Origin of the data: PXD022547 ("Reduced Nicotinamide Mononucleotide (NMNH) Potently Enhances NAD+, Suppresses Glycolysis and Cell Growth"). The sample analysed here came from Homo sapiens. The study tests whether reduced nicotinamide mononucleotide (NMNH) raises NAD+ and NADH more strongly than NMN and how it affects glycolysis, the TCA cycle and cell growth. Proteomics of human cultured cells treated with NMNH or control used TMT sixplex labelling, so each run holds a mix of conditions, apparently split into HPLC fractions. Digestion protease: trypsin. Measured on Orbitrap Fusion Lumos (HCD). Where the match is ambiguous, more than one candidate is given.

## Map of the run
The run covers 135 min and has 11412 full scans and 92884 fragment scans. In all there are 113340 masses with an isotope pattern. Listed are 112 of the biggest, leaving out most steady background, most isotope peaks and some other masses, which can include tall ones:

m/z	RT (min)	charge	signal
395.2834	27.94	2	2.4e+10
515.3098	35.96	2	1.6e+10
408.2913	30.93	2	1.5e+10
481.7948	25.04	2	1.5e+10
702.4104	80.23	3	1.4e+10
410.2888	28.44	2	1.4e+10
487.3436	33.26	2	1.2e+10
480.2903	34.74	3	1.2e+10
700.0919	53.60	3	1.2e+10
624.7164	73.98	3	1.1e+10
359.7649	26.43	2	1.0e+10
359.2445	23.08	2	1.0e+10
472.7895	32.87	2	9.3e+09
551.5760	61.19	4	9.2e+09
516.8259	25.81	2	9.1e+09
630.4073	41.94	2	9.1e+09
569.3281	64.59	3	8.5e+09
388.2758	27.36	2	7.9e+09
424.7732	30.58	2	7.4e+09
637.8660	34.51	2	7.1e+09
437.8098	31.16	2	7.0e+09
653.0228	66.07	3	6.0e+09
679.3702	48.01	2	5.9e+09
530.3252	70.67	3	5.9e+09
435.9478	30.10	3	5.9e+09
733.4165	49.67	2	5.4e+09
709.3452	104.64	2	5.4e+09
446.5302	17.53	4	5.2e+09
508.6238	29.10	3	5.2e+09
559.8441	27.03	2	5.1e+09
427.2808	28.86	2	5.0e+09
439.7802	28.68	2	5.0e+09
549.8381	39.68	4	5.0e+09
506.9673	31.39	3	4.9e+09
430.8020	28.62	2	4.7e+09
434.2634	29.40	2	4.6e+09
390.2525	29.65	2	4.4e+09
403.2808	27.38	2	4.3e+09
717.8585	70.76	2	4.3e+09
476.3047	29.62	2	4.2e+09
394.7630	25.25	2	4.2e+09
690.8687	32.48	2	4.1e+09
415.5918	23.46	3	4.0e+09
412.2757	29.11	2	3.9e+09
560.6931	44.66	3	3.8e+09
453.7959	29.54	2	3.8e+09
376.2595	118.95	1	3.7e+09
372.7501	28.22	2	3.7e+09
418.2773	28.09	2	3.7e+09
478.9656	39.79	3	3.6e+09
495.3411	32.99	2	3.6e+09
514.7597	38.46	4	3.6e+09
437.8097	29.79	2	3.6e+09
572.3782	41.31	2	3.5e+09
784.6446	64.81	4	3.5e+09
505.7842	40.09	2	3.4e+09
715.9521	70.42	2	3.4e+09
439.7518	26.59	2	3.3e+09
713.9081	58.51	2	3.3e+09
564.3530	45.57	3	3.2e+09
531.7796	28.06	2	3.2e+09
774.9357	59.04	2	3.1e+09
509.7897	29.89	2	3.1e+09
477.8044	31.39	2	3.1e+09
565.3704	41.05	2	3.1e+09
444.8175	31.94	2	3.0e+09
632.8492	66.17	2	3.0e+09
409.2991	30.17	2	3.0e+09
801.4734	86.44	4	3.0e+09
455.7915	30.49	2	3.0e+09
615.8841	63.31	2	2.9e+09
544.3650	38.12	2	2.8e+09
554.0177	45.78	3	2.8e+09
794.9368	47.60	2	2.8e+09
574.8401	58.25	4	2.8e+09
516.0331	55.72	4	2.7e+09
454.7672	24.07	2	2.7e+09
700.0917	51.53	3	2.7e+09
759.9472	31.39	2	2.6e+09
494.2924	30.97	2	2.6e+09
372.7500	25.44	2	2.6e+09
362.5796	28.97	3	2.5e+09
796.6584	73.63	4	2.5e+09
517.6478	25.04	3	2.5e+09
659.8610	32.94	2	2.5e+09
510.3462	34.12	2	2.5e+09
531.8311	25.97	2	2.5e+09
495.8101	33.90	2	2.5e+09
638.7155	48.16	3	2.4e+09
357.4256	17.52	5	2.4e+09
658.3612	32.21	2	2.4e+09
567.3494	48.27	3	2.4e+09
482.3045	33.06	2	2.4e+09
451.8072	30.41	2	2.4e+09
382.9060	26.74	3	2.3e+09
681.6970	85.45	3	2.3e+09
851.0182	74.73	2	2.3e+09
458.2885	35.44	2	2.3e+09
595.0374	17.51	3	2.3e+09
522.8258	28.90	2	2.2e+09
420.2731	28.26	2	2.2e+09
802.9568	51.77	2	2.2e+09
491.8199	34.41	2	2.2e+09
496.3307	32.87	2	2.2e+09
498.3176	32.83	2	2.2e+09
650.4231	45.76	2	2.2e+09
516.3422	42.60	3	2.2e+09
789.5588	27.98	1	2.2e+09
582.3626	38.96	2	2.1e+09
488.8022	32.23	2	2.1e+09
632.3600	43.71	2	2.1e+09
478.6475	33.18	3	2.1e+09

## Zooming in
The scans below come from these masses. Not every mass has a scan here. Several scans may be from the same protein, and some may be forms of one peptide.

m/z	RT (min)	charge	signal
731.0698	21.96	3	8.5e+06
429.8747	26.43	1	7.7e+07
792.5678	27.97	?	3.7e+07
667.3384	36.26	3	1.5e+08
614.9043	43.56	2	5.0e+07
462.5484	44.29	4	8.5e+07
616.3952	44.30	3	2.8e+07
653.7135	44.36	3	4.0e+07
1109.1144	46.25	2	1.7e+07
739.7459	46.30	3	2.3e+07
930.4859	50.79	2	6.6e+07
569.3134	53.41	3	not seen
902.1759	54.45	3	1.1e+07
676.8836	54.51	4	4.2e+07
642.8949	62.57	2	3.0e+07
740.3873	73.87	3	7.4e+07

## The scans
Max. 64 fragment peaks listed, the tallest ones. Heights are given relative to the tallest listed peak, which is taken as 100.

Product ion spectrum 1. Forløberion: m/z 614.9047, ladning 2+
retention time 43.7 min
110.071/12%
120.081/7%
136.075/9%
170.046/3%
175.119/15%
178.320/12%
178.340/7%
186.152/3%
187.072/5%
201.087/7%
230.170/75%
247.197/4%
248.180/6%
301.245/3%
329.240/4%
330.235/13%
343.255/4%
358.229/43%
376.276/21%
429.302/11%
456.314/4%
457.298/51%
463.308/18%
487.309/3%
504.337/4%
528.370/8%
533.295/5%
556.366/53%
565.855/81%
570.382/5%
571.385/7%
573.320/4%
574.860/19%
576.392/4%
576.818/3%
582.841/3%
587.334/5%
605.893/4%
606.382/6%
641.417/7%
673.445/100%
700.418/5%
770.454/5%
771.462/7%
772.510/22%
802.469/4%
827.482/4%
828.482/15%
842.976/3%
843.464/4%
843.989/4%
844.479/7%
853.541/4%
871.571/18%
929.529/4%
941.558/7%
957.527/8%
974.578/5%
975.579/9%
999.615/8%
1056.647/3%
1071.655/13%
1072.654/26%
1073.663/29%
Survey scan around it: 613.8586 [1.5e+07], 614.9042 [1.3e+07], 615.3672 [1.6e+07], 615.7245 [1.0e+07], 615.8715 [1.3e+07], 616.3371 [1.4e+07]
What each peak is: y1 = 376.28 | y2 = 463.31 | y3 = 576.39 | y4 = 673.45 | y5 = 772.51 | b1 = 358.23 | b2 = 457.30 | b3 = 556.37 | b6 = 853.54 | a1 = 330.24 | a2 = 429.30 | a3 = 528.37 | tag ion = 230.17
Peptide: [TMT6plex]-QVVPISK[TMT6plex]
Confidence: very high
Also possible: -
Protein: Ribosomal RNA processing protein 36 homolog (RRP36, Q96EU6)

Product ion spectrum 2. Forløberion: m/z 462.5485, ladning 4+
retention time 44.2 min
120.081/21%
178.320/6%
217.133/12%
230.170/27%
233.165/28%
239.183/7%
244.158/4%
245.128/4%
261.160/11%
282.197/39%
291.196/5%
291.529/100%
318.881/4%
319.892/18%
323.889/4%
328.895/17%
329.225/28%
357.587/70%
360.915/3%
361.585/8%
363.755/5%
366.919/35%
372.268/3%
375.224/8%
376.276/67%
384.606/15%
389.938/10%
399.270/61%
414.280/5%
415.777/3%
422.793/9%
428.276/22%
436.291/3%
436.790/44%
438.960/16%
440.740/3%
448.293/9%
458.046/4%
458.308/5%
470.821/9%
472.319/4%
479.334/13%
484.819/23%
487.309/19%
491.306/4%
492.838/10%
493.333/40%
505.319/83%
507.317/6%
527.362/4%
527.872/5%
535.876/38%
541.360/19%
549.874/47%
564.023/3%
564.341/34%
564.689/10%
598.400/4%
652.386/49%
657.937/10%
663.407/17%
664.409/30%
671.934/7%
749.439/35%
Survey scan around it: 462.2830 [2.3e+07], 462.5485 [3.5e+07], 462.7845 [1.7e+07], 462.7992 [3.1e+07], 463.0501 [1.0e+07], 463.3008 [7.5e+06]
What each peak is: y1 = 376.28 | y2 = 505.32 | y3 = 652.39 | y4 = 749.44 | y4^2 = 375.22 | b2^2 = 372.27 | b3^2 = 436.79 | b3^3 = 291.53 | b4^2 = 493.33 | b4^3 = 329.23 | b5^2 = 549.87 | b5^3 = 366.92 | b6^2 = 598.40 | b6^3 = 399.27 | b7^2 = 671.93 | b7^3 = 448.29 | b8^3 = 491.31 | y2-H2O = 487.31 | y2-H2O^2 = 244.16 | b2-NH3^2 = 363.76 | b3-NH3^2 = 428.28 | b4-NH3^2 = 484.82 | b5-NH3^2 = 541.36 | precursor-H2O^4 = 458.05 | internal-PF-CO = 217.13 | internal-PF = 245.13 | imm F = 120.08 | tag ion = 230.17
Peptide: [TMT6plex]-RK[TMT6plex]EILPFEK[TMT6plex]
Confidence: very high
Also possible: -
Protein: SAFB-like transcription modulator (SLTM, Q9NWH9)

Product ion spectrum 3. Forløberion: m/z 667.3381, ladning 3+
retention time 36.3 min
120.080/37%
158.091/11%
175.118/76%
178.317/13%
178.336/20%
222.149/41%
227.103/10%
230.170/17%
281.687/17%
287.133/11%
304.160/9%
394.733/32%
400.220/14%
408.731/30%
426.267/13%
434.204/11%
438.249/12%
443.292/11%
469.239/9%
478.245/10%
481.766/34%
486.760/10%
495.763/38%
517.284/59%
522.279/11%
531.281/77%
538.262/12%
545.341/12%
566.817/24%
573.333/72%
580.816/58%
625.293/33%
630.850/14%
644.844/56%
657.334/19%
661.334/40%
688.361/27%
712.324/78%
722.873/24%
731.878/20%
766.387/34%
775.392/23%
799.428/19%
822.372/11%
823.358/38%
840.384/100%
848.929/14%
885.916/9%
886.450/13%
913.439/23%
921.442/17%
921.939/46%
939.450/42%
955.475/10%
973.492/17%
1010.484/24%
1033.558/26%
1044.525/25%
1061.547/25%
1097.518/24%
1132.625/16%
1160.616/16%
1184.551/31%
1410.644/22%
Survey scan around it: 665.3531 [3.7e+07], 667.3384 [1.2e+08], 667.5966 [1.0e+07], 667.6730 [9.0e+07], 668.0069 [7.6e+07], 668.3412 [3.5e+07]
What each peak is: y1 = 175.12 | y2 = 304.16 | y4 = 538.26 | y5 = 625.29 | y6 = 712.32 | y7 = 840.38 | y8 = 939.45 | y9 = 1010.48 | y10 = 1097.52 | y11 = 1184.55 | y13 = 1410.64 | b2 = 443.29 | b2^2 = 222.15 | b5^2 = 408.73 | b7^2 = 495.76 | b8 = 1061.55 | b8^2 = 531.28 | b9 = 1160.62 | b9^2 = 580.82 | b10^2 = 644.84 | b11^2 = 688.36 | b12^2 = 731.88 | b13^2 = 775.39 | b14^2 = 848.93 | b15^2 = 913.44 | y1-NH3 = 158.09 | y2-NH3 = 287.13 | y3-NH3 = 434.20 | y7-H2O = 822.37 | y7-NH3 = 823.36 | y8-H2O = 921.44 | b2-NH3 = 426.27 | b3-NH3 = 573.33 | b5-NH3 = 799.43 | b5-NH3^2 = 400.22 | b7-NH3 = 973.49 | b7-H2O^2 = 486.76 | b8-NH3 = 1044.53 | b8-H2O^2 = 522.28 | b12-H2O^2 = 722.87 | b13-H2O^2 = 766.39 | a8 = 1033.56 | a9 = 1132.63 | precursor-H2O^3 = 661.33 | internal-PE = 227.10 | imm F = 120.08 | tag ion = 230.17
Peptide: [TMT6plex]-GRFPESSAVQSSSFER
Confidence: very high
Also possible: -
Protein: SAFB-like transcription modulator (SLTM, Q9NWH9)

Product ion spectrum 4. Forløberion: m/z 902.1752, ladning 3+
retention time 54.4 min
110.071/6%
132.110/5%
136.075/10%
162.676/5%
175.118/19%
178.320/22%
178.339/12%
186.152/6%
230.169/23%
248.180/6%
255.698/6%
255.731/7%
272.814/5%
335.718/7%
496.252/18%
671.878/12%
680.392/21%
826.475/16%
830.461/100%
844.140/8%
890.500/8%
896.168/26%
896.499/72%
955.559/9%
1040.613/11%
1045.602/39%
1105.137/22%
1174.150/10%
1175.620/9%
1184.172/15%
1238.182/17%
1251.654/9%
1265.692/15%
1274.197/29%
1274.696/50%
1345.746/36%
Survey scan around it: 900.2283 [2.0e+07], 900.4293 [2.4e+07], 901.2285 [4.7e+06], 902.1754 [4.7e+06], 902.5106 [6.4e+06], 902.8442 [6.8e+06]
What each peak is: y1 = 175.12 | y4 = 496.25 | y12 = 1345.75 | y15^2 = 830.46 | y20^2 = 1174.15 | b6 = 1045.60 | b9^2 = 680.39 | b14^2 = 955.56 | b16^2 = 1040.61 | b17^2 = 1105.14 | b19^2 = 1184.17 | b20^2 = 1265.69 | b9-NH3^2 = 671.88 | b12-NH3^2 = 826.48 | precursor-H2O^3 = 896.17 | precursor-NH3^3 = 896.50 | imm Y = 136.08 | tag ion = 230.17
Peptide: [TMT6plex]-QK[TMT6plex]ASGDSARPVLLQVAESAYR
Confidence: high
Also possible: -
Protein: Electrogenic aspartate/glutamate antiporter SLC25A13, mitochondrial (SLC25A13, Q9UJS0)

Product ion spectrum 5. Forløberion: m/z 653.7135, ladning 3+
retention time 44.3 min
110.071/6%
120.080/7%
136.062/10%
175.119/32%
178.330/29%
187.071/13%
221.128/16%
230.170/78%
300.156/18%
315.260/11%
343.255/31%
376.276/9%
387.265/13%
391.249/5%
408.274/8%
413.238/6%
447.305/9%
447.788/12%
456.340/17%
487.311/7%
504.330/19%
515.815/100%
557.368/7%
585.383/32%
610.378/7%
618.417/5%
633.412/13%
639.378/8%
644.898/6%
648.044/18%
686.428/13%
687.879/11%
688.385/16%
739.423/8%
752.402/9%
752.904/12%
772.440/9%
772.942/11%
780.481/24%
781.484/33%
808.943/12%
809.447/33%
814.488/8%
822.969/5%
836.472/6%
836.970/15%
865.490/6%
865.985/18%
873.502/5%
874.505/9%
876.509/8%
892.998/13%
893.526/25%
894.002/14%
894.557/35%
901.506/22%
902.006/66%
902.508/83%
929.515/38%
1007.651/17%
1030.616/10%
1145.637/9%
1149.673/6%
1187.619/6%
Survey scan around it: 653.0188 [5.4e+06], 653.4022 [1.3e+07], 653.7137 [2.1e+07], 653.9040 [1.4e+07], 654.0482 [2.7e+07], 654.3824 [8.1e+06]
What each peak is: y1 = 175.12 | y4^2 = 387.27 | y6^2 = 487.31 | y7 = 1030.62 | y7^2 = 515.82 | y8 = 1145.64 | y10^2 = 687.88 | y11^2 = 752.40 | y12^2 = 808.94 | b1 = 343.26 | b2 = 456.34 | b3 = 585.38 | b4 = 686.43 | b5 = 814.49 | b6 = 929.52 | b10^2 = 772.44 | b11^2 = 836.47 | a1 = 315.26 | precursor-NH3^3 = 648.04 | tag ion = 230.17 | y10^2 13C = 688.39 | y11^2 13C = 752.90 | b10^2 13C = 772.94
Peptide: [TMT6plex]-LLETQDGAEK[TMT6plex]QLR
Confidence: very high
Also possible: -
Protein: Kinetochore protein Spc24 (SPC24, Q8NBT2)

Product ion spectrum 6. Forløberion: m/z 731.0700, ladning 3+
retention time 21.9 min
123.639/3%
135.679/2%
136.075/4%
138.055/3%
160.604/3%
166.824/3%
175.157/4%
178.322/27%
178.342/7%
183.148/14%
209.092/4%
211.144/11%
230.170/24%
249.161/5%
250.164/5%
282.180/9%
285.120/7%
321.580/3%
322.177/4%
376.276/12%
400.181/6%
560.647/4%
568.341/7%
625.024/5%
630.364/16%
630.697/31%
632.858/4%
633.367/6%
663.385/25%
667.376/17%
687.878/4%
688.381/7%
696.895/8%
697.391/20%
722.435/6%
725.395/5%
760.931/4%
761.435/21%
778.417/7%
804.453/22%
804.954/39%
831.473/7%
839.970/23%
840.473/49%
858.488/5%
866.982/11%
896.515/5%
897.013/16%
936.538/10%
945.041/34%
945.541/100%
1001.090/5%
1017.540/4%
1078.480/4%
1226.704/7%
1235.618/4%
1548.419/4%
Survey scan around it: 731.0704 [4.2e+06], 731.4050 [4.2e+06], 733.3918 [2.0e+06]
What each peak is: nothing assigned
Peptide: none found

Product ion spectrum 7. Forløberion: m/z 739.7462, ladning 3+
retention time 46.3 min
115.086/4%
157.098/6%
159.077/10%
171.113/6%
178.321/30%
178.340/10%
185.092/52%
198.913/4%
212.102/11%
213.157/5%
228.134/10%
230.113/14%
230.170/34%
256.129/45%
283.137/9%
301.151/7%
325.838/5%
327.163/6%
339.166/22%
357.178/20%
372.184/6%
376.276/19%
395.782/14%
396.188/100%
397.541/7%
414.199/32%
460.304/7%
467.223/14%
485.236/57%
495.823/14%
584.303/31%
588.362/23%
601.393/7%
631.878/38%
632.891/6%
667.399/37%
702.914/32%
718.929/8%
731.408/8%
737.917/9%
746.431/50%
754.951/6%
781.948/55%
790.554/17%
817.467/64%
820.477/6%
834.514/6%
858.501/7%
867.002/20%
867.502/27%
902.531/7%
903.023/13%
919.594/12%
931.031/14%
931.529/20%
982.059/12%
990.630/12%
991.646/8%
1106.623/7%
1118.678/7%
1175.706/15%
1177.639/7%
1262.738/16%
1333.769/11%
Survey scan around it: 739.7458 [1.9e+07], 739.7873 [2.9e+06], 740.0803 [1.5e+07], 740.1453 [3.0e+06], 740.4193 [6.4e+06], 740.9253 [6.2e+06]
What each peak is: y1 = 376.28 | y3 = 790.55 | y3^2 = 395.78 | y4 = 919.59 | y4^2 = 460.30 | y5 = 990.63 | y5^2 = 495.82 | y7 = 1175.71 | y7^2 = 588.36 | y8 = 1262.74 | y8^2 = 631.88 | y9^2 = 667.40 | y10^2 = 702.91 | y11^2 = 746.43 | y12^2 = 781.95 | y13^2 = 817.47 | y14^2 = 867.00 | y16^2 = 931.03 | b2 = 185.09 | b3 = 256.13 | b4 = 357.18 | b5 = 414.20 | b6 = 485.24 | b7 = 584.30 | y11-NH3^2 = 737.92 | b4-H2O = 339.17 | b5-H2O = 396.19 | b6-H2O = 467.22 | a2 = 157.10 | a3 = 228.13 | internal-TG = 159.08 | internal-AV = 171.11 | internal-ATG-H2O = 212.10 | internal-ATG = 230.11 | internal-AATG = 301.15 | tag ion = 230.17 | y14^2 13C = 867.50 | y16^2 13C = 931.53
Peptide: [Acetyl]-AAATGAVAASAASGQAEGK[TMT6plex]K[TMT6plex]
Confidence: very high
Also possible: -
Protein: SAFB-like transcription modulator (SLTM, Q9NWH9)

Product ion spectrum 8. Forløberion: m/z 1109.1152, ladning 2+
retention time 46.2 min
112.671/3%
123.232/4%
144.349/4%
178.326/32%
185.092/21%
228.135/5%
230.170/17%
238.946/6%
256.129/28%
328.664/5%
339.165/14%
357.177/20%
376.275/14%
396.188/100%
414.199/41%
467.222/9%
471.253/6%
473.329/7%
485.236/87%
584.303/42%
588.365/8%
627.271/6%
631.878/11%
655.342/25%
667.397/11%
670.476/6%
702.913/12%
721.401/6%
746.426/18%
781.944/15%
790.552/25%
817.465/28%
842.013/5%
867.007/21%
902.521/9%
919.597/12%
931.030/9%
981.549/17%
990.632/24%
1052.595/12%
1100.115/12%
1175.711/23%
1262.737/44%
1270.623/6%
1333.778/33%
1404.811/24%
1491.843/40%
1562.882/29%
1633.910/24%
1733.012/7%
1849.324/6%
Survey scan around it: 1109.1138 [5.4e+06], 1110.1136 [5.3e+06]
Same neutral mass as scan 7, at another charge and at about the same time. The peaks in common include scan 7's y7, y8, y10^2, y11^2, y12^2, y13^2, y14^2 and y16^2.
What each peak is: y1 = 376.28 | y3 = 790.55 | y4 = 919.60 | y5 = 990.63 | y7 = 1175.71 | y8 = 1262.74 | y9 = 1333.78 | y10 = 1404.81 | y10^2 = 702.91 | y11 = 1491.84 | y11^2 = 746.43 | y12 = 1562.88 | y12^2 = 781.94 | y13 = 1633.91 | y13^2 = 817.47 | y14 = 1733.01 | y14^2 = 867.01 | y15^2 = 902.52 | y16^2 = 931.03 | y17^2 = 981.55 | y19^2 = 1052.60 | b2 = 185.09 | b3 = 256.13 | b4 = 357.18 | b5 = 414.20 | b6 = 485.24 | b7 = 584.30 | b8 = 655.34 | b4-H2O = 339.17 | b5-H2O = 396.19 | b6-H2O = 467.22 | a3 = 228.14 | precursor-H2O^2 = 1100.12 | tag ion = 230.17
Peptide: [Acetyl]-AAATGAVAASAASGQAEGK[TMT6plex]K[TMT6plex]
Confidence: very high
Also possible: -
Protein: SAFB-like transcription modulator (SLTM, Q9NWH9)

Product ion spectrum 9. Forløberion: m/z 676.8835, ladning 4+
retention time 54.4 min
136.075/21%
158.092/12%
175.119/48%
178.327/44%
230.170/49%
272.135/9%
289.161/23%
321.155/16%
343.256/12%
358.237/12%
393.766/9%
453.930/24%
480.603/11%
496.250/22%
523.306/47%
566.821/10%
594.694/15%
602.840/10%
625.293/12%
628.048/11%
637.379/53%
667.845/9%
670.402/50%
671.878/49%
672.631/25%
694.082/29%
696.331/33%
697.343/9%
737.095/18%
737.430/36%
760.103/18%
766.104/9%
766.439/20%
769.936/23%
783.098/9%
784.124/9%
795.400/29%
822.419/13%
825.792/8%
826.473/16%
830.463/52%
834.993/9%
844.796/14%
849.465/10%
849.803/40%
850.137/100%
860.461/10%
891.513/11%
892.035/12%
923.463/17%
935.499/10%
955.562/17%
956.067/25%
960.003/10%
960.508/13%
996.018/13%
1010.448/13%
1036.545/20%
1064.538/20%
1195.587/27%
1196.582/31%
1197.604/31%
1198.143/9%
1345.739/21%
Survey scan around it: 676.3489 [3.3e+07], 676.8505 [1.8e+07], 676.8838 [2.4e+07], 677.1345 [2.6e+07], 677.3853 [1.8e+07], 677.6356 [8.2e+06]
Same neutral mass as scan 4, at another charge and at about the same time. Shared peaks include scan 4's b14^2, y1, y4, y12 and y15^2.
What each peak is: y1 = 175.12 | y4 = 496.25 | y5 = 625.29 | y6 = 696.33 | y7 = 795.40 | y8 = 923.46 | y9 = 1036.55 | y12 = 1345.74 | y15^2 = 830.46 | y18^2 = 960.00 | y20^3 = 783.10 | b3^2 = 393.77 | b6^2 = 523.31 | b7^2 = 566.82 | b9^3 = 453.93 | b12^2 = 834.99 | b13^3 = 594.69 | b14^2 = 955.56 | b14^3 = 637.38 | b15^3 = 670.40 | b16^3 = 694.08 | b17^3 = 737.10 | b18^3 = 766.10 | y1-NH3 = 158.09 | y2-NH3 = 321.16 | b9-NH3^2 = 671.88 | b11-NH3^2 = 769.94 | b12-NH3^2 = 826.47 | precursor-NH3^4 = 672.63 | imm Y = 136.08 | tag ion = 230.17 | b17^3 13C = 737.43 | b18^3 13C = 766.44 | b14^2 13C = 956.07 | y18^2 13C = 960.51
Peptide: [TMT6plex]-QK[TMT6plex]ASGDSARPVLLQVAESAYR
Confidence: very high
Also possible: -
Protein: Electrogenic aspartate/glutamate antiporter SLC25A13, mitochondrial (SLC25A13, Q9UJS0)

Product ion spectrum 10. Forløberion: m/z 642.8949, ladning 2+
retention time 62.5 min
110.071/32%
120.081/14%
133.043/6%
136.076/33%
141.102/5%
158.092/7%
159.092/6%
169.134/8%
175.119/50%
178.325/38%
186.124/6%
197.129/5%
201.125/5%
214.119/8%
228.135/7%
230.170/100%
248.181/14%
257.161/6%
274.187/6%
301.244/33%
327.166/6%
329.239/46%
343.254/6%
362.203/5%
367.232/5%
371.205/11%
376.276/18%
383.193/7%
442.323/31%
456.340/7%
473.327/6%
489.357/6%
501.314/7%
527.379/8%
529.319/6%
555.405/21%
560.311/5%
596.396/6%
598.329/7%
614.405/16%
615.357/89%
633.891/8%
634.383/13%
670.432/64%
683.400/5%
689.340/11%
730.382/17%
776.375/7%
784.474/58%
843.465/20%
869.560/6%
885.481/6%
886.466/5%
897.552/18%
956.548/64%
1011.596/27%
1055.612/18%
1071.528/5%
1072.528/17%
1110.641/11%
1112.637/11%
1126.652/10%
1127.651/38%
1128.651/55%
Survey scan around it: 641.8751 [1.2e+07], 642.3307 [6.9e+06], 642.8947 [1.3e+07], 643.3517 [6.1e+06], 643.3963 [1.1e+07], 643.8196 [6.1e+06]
What each peak is: y1 = 175.12 | y2 = 274.19 | y4 = 501.31 | y5 = 615.36 | y6 = 730.38 | y7 = 843.47 | y8 = 956.55 | b1 = 329.24 | b2 = 442.32 | b3 = 555.41 | b4 = 670.43 | b5 = 784.47 | b6 = 897.55 | b7 = 1011.60 | y1-NH3 = 158.09 | y2-NH3 = 257.16 | y3-NH3 = 371.21 | y5-NH3 = 598.33 | a1 = 301.24 | a6 = 869.56 | precursor-H2O^2 = 633.89 | precursor-NH3^2 = 634.38 | internal-NV-CO = 186.12 | internal-NV = 214.12 | internal-NL = 228.14 | tag ion = 230.17
Peptide: [TMT6plex]-VLLDNLNVR
Confidence: very high
Also possible: -
Protein: Dolichyl-diphosphooligosaccharide--protein glycosyltransferase 48 kDa subunit (DDOST, P39656)

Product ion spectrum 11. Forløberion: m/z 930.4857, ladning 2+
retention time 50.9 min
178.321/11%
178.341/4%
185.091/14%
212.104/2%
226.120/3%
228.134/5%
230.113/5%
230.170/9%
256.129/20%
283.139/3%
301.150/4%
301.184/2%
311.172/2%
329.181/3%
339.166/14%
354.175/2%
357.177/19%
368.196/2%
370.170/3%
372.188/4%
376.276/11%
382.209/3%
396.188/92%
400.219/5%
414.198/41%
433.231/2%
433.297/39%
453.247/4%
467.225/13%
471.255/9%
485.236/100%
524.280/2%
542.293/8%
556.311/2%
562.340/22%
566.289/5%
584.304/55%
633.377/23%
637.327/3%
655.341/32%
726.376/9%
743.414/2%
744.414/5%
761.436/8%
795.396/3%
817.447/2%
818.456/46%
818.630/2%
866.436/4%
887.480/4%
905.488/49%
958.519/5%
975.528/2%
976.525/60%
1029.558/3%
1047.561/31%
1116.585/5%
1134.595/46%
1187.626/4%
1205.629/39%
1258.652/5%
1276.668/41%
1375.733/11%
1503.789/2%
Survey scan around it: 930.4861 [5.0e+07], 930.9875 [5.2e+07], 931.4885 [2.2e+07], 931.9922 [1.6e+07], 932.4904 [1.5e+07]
Against scan 8, the neutral mass is about 357.26 Da lighter. The peaks in common include that scan's b2, b3, b4, b5, b6, b7, b8 and y1. Moved by the same mass: scan 8's y3 to 433.30 (y2 here), y4 to 562.34 (y3 here), y5 to 633.38 (y4 here), y7 to 818.46 (y6 here), y8 to 905.49 (y7 here).
What each peak is: y1 = 376.28 | y2 = 433.30 | y3 = 562.34 | y4 = 633.38 | y5 = 761.44 | y6 = 818.46 | y7 = 905.49 | y8 = 976.53 | y9 = 1047.56 | y9^2 = 524.28 | y10 = 1134.60 | y11 = 1205.63 | y12 = 1276.67 | y13 = 1375.73 | y15 = 1503.79 | b2 = 185.09 | b3 = 256.13 | b4 = 357.18 | b5 = 414.20 | b6 = 485.24 | b7 = 584.30 | b8 = 655.34 | b9 = 726.38 | y5-NH3 = 744.41 | y7-H2O = 887.48 | y8-H2O = 958.52 | y9-H2O = 1029.56 | y10-H2O = 1116.59 | y11-H2O = 1187.63 | y12-H2O = 1258.65 | b4-H2O = 339.17 | b5-H2O = 396.19 | b6-H2O = 467.23 | b7-H2O = 566.29 | b8-H2O = 637.33 | b10-H2O = 795.40 | b11-H2O = 866.44 | a3 = 228.13 | a4 = 329.18 | a7 = 556.31 | internal-ATG-H2O = 212.10 | internal-ATG = 230.11 | internal-AATG = 301.15 | tag ion = 230.17
Peptide: [Acetyl]-AAATGAVAASAASGQAEGK[TMT6plex]
Confidence: very high
Also possible: -
Protein: SAFB-like transcription modulator (SLTM, Q9NWH9)

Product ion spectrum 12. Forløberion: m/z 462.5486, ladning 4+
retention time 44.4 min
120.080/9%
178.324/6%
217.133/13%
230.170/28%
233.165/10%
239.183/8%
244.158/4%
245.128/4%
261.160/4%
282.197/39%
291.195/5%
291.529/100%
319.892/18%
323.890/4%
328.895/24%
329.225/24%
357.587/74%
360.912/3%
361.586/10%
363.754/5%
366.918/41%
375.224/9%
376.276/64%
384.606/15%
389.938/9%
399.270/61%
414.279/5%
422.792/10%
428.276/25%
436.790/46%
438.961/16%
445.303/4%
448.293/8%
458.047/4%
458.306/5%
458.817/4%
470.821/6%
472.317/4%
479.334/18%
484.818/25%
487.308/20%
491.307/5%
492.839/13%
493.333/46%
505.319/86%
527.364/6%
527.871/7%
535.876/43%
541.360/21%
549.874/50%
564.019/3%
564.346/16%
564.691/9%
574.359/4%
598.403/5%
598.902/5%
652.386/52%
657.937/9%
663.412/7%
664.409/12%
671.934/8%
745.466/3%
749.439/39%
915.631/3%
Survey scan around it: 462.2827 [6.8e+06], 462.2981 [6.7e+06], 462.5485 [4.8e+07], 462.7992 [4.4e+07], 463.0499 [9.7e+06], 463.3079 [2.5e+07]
Same precursor as scan 2 and at about the same time. Shared peaks include scan 2's b7^2, b7^3, b8^3, y1, y2, y3, y4 and y4^2.
What each peak is: y1 = 376.28 | y2 = 505.32 | y3 = 652.39 | y4 = 749.44 | y4^2 = 375.22 | b3^2 = 436.79 | b3^3 = 291.53 | b4^2 = 493.33 | b4^3 = 329.23 | b5^2 = 549.87 | b5^3 = 366.92 | b6^2 = 598.40 | b6^3 = 399.27 | b7^2 = 671.93 | b7^3 = 448.29 | b8^3 = 491.31 | y2-H2O = 487.31 | y2-H2O^2 = 244.16 | b2-NH3^2 = 363.75 | b3-NH3^2 = 428.28 | b4-NH3^2 = 484.82 | b5-NH3^2 = 541.36 | precursor-H2O^4 = 458.05 | internal-PF-CO = 217.13 | internal-PF = 245.13 | imm F = 120.08 | tag ion = 230.17 | b6^2 13C = 598.90
Peptide: [TMT6plex]-RK[TMT6plex]EILPFEK[TMT6plex]
Confidence: very high
Also possible: -
Protein: SAFB-like transcription modulator (SLTM, Q9NWH9)

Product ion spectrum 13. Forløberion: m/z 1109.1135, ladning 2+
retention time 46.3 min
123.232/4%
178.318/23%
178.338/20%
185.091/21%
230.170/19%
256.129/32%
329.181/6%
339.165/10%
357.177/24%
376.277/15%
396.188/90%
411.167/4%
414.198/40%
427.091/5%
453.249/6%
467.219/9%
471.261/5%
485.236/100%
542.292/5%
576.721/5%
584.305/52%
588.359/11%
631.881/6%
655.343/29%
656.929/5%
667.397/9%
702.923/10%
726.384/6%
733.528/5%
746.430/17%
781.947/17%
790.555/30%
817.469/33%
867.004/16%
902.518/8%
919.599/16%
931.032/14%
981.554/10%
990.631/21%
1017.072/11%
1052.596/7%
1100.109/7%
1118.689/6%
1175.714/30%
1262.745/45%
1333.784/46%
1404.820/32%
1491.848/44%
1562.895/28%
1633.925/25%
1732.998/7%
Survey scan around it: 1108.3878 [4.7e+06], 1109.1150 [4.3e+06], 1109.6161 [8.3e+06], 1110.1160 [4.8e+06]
The same precursor as scan 8 and at about the same time. The peaks in common include scan 8's y13, y13^2, y14, y14^2, y15^2, y16^2, y17^2 and y19^2.
What each peak is: y1 = 376.28 | y2 = 733.53 | y3 = 790.56 | y4 = 919.60 | y5 = 990.63 | y6 = 1118.69 | y7 = 1175.71 | y8 = 1262.75 | y9 = 1333.78 | y10 = 1404.82 | y11 = 1491.85 | y11^2 = 746.43 | y12 = 1562.90 | y12^2 = 781.95 | y13 = 1633.93 | y13^2 = 817.47 | y14 = 1733.00 | y14^2 = 867.00 | y15^2 = 902.52 | y16^2 = 931.03 | y17^2 = 981.55 | y18^2 = 1017.07 | y19^2 = 1052.60 | b2 = 185.09 | b3 = 256.13 | b4 = 357.18 | b5 = 414.20 | b6 = 485.24 | b7 = 584.31 | b8 = 655.34 | b9 = 726.38 | b4-H2O = 339.17 | b5-H2O = 396.19 | b6-H2O = 467.22 | a4 = 329.18 | precursor-H2O^2 = 1100.11 | tag ion = 230.17
Peptide: [Acetyl]-AAATGAVAASAASGQAEGK[TMT6plex]K[TMT6plex]
Confidence: very high
Also possible: -
Protein: SAFB-like transcription modulator (SLTM, Q9NWH9)

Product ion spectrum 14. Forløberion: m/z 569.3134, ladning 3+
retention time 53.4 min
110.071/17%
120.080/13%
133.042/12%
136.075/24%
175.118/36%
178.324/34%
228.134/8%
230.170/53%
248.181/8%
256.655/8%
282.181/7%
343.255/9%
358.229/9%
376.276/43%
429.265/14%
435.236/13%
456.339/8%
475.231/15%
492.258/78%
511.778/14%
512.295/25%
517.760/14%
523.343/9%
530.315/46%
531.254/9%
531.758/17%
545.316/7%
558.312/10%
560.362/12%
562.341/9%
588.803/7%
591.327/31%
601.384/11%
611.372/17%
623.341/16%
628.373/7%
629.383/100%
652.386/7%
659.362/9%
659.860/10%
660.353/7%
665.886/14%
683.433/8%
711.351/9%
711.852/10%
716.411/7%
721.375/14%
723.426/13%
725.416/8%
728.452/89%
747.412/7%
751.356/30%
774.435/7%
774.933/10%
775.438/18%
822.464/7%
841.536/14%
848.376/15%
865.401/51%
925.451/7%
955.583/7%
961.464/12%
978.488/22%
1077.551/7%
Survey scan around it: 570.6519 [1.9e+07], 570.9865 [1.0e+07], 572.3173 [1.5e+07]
What each peak is: y1 = 175.12 | y3 = 435.24 | y4 = 492.26 | y5 = 591.33 | y6 = 751.36 | y7 = 865.40 | y8 = 978.49 | y9 = 1077.55 | b1 = 358.23 | b2 = 429.27 | b3 = 530.32 | b4 = 629.38 | b5 = 728.45 | b6 = 841.54 | b7 = 955.58 | y4-NH3 = 475.23 | y7-NH3 = 848.38 | y8-NH3 = 961.46 | b4-H2O = 611.37 | a4 = 601.38 | internal-LN = 228.13 | imm C(cam) = 133.04 | imm Y = 136.08 | tag ion = 230.17
Peptide: [TMT6plex]-QATVVLNC[Carbamidomethyl]VGPYR
Confidence: very high
Also possible: -
Protein: Saccharopine dehydrogenase-like oxidoreductase (SCCPDH, Q8NBX0)

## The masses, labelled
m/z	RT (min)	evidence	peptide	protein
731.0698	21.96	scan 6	unknown	-
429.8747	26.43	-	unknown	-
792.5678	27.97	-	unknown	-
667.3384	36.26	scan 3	[TMT6plex]-GRFPESSAVQSSSFER	SLTM
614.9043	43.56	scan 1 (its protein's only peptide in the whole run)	[TMT6plex]-QVVPISK[TMT6plex]	RRP36 (rests on one peptide)
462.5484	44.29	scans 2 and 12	[TMT6plex]-RK[TMT6plex]EILPFEK[TMT6plex]	SLTM
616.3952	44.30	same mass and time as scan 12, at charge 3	[TMT6plex]-RK[TMT6plex]EILPFEK[TMT6plex]	SLTM
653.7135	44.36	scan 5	[TMT6plex]-LLETQDGAEK[TMT6plex]QLR	SPC24
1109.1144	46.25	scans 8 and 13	[Acetyl]-AAATGAVAASAASGQAEGK[TMT6plex]K[TMT6plex]	SLTM
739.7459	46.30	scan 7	[Acetyl]-AAATGAVAASAASGQAEGK[TMT6plex]K[TMT6plex]	SLTM
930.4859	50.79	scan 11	[Acetyl]-AAATGAVAASAASGQAEGK[TMT6plex]	SLTM
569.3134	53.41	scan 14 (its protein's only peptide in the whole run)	[TMT6plex]-QATVVLNC[Carbamidomethyl]VGPYR	SCCPDH (rests on one peptide)
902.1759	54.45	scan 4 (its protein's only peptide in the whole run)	[TMT6plex]-QK[TMT6plex]ASGDSARPVLLQVAESAYR	SLC25A13 (rests on one peptide)
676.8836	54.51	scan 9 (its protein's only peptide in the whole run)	[TMT6plex]-QK[TMT6plex]ASGDSARPVLLQVAESAYR	SLC25A13 (rests on one peptide)
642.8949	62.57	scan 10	[TMT6plex]-VLLDNLNVR	DDOST
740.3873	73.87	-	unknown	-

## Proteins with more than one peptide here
- Scans 2, 3, 7, 8, 11, 12 and 13: 4 peptides of SAFB-like transcription modulator (SLTM, Q9NWH9). These scans cover residues 2-21, 601-609 and 777-792 of its 1034 residues.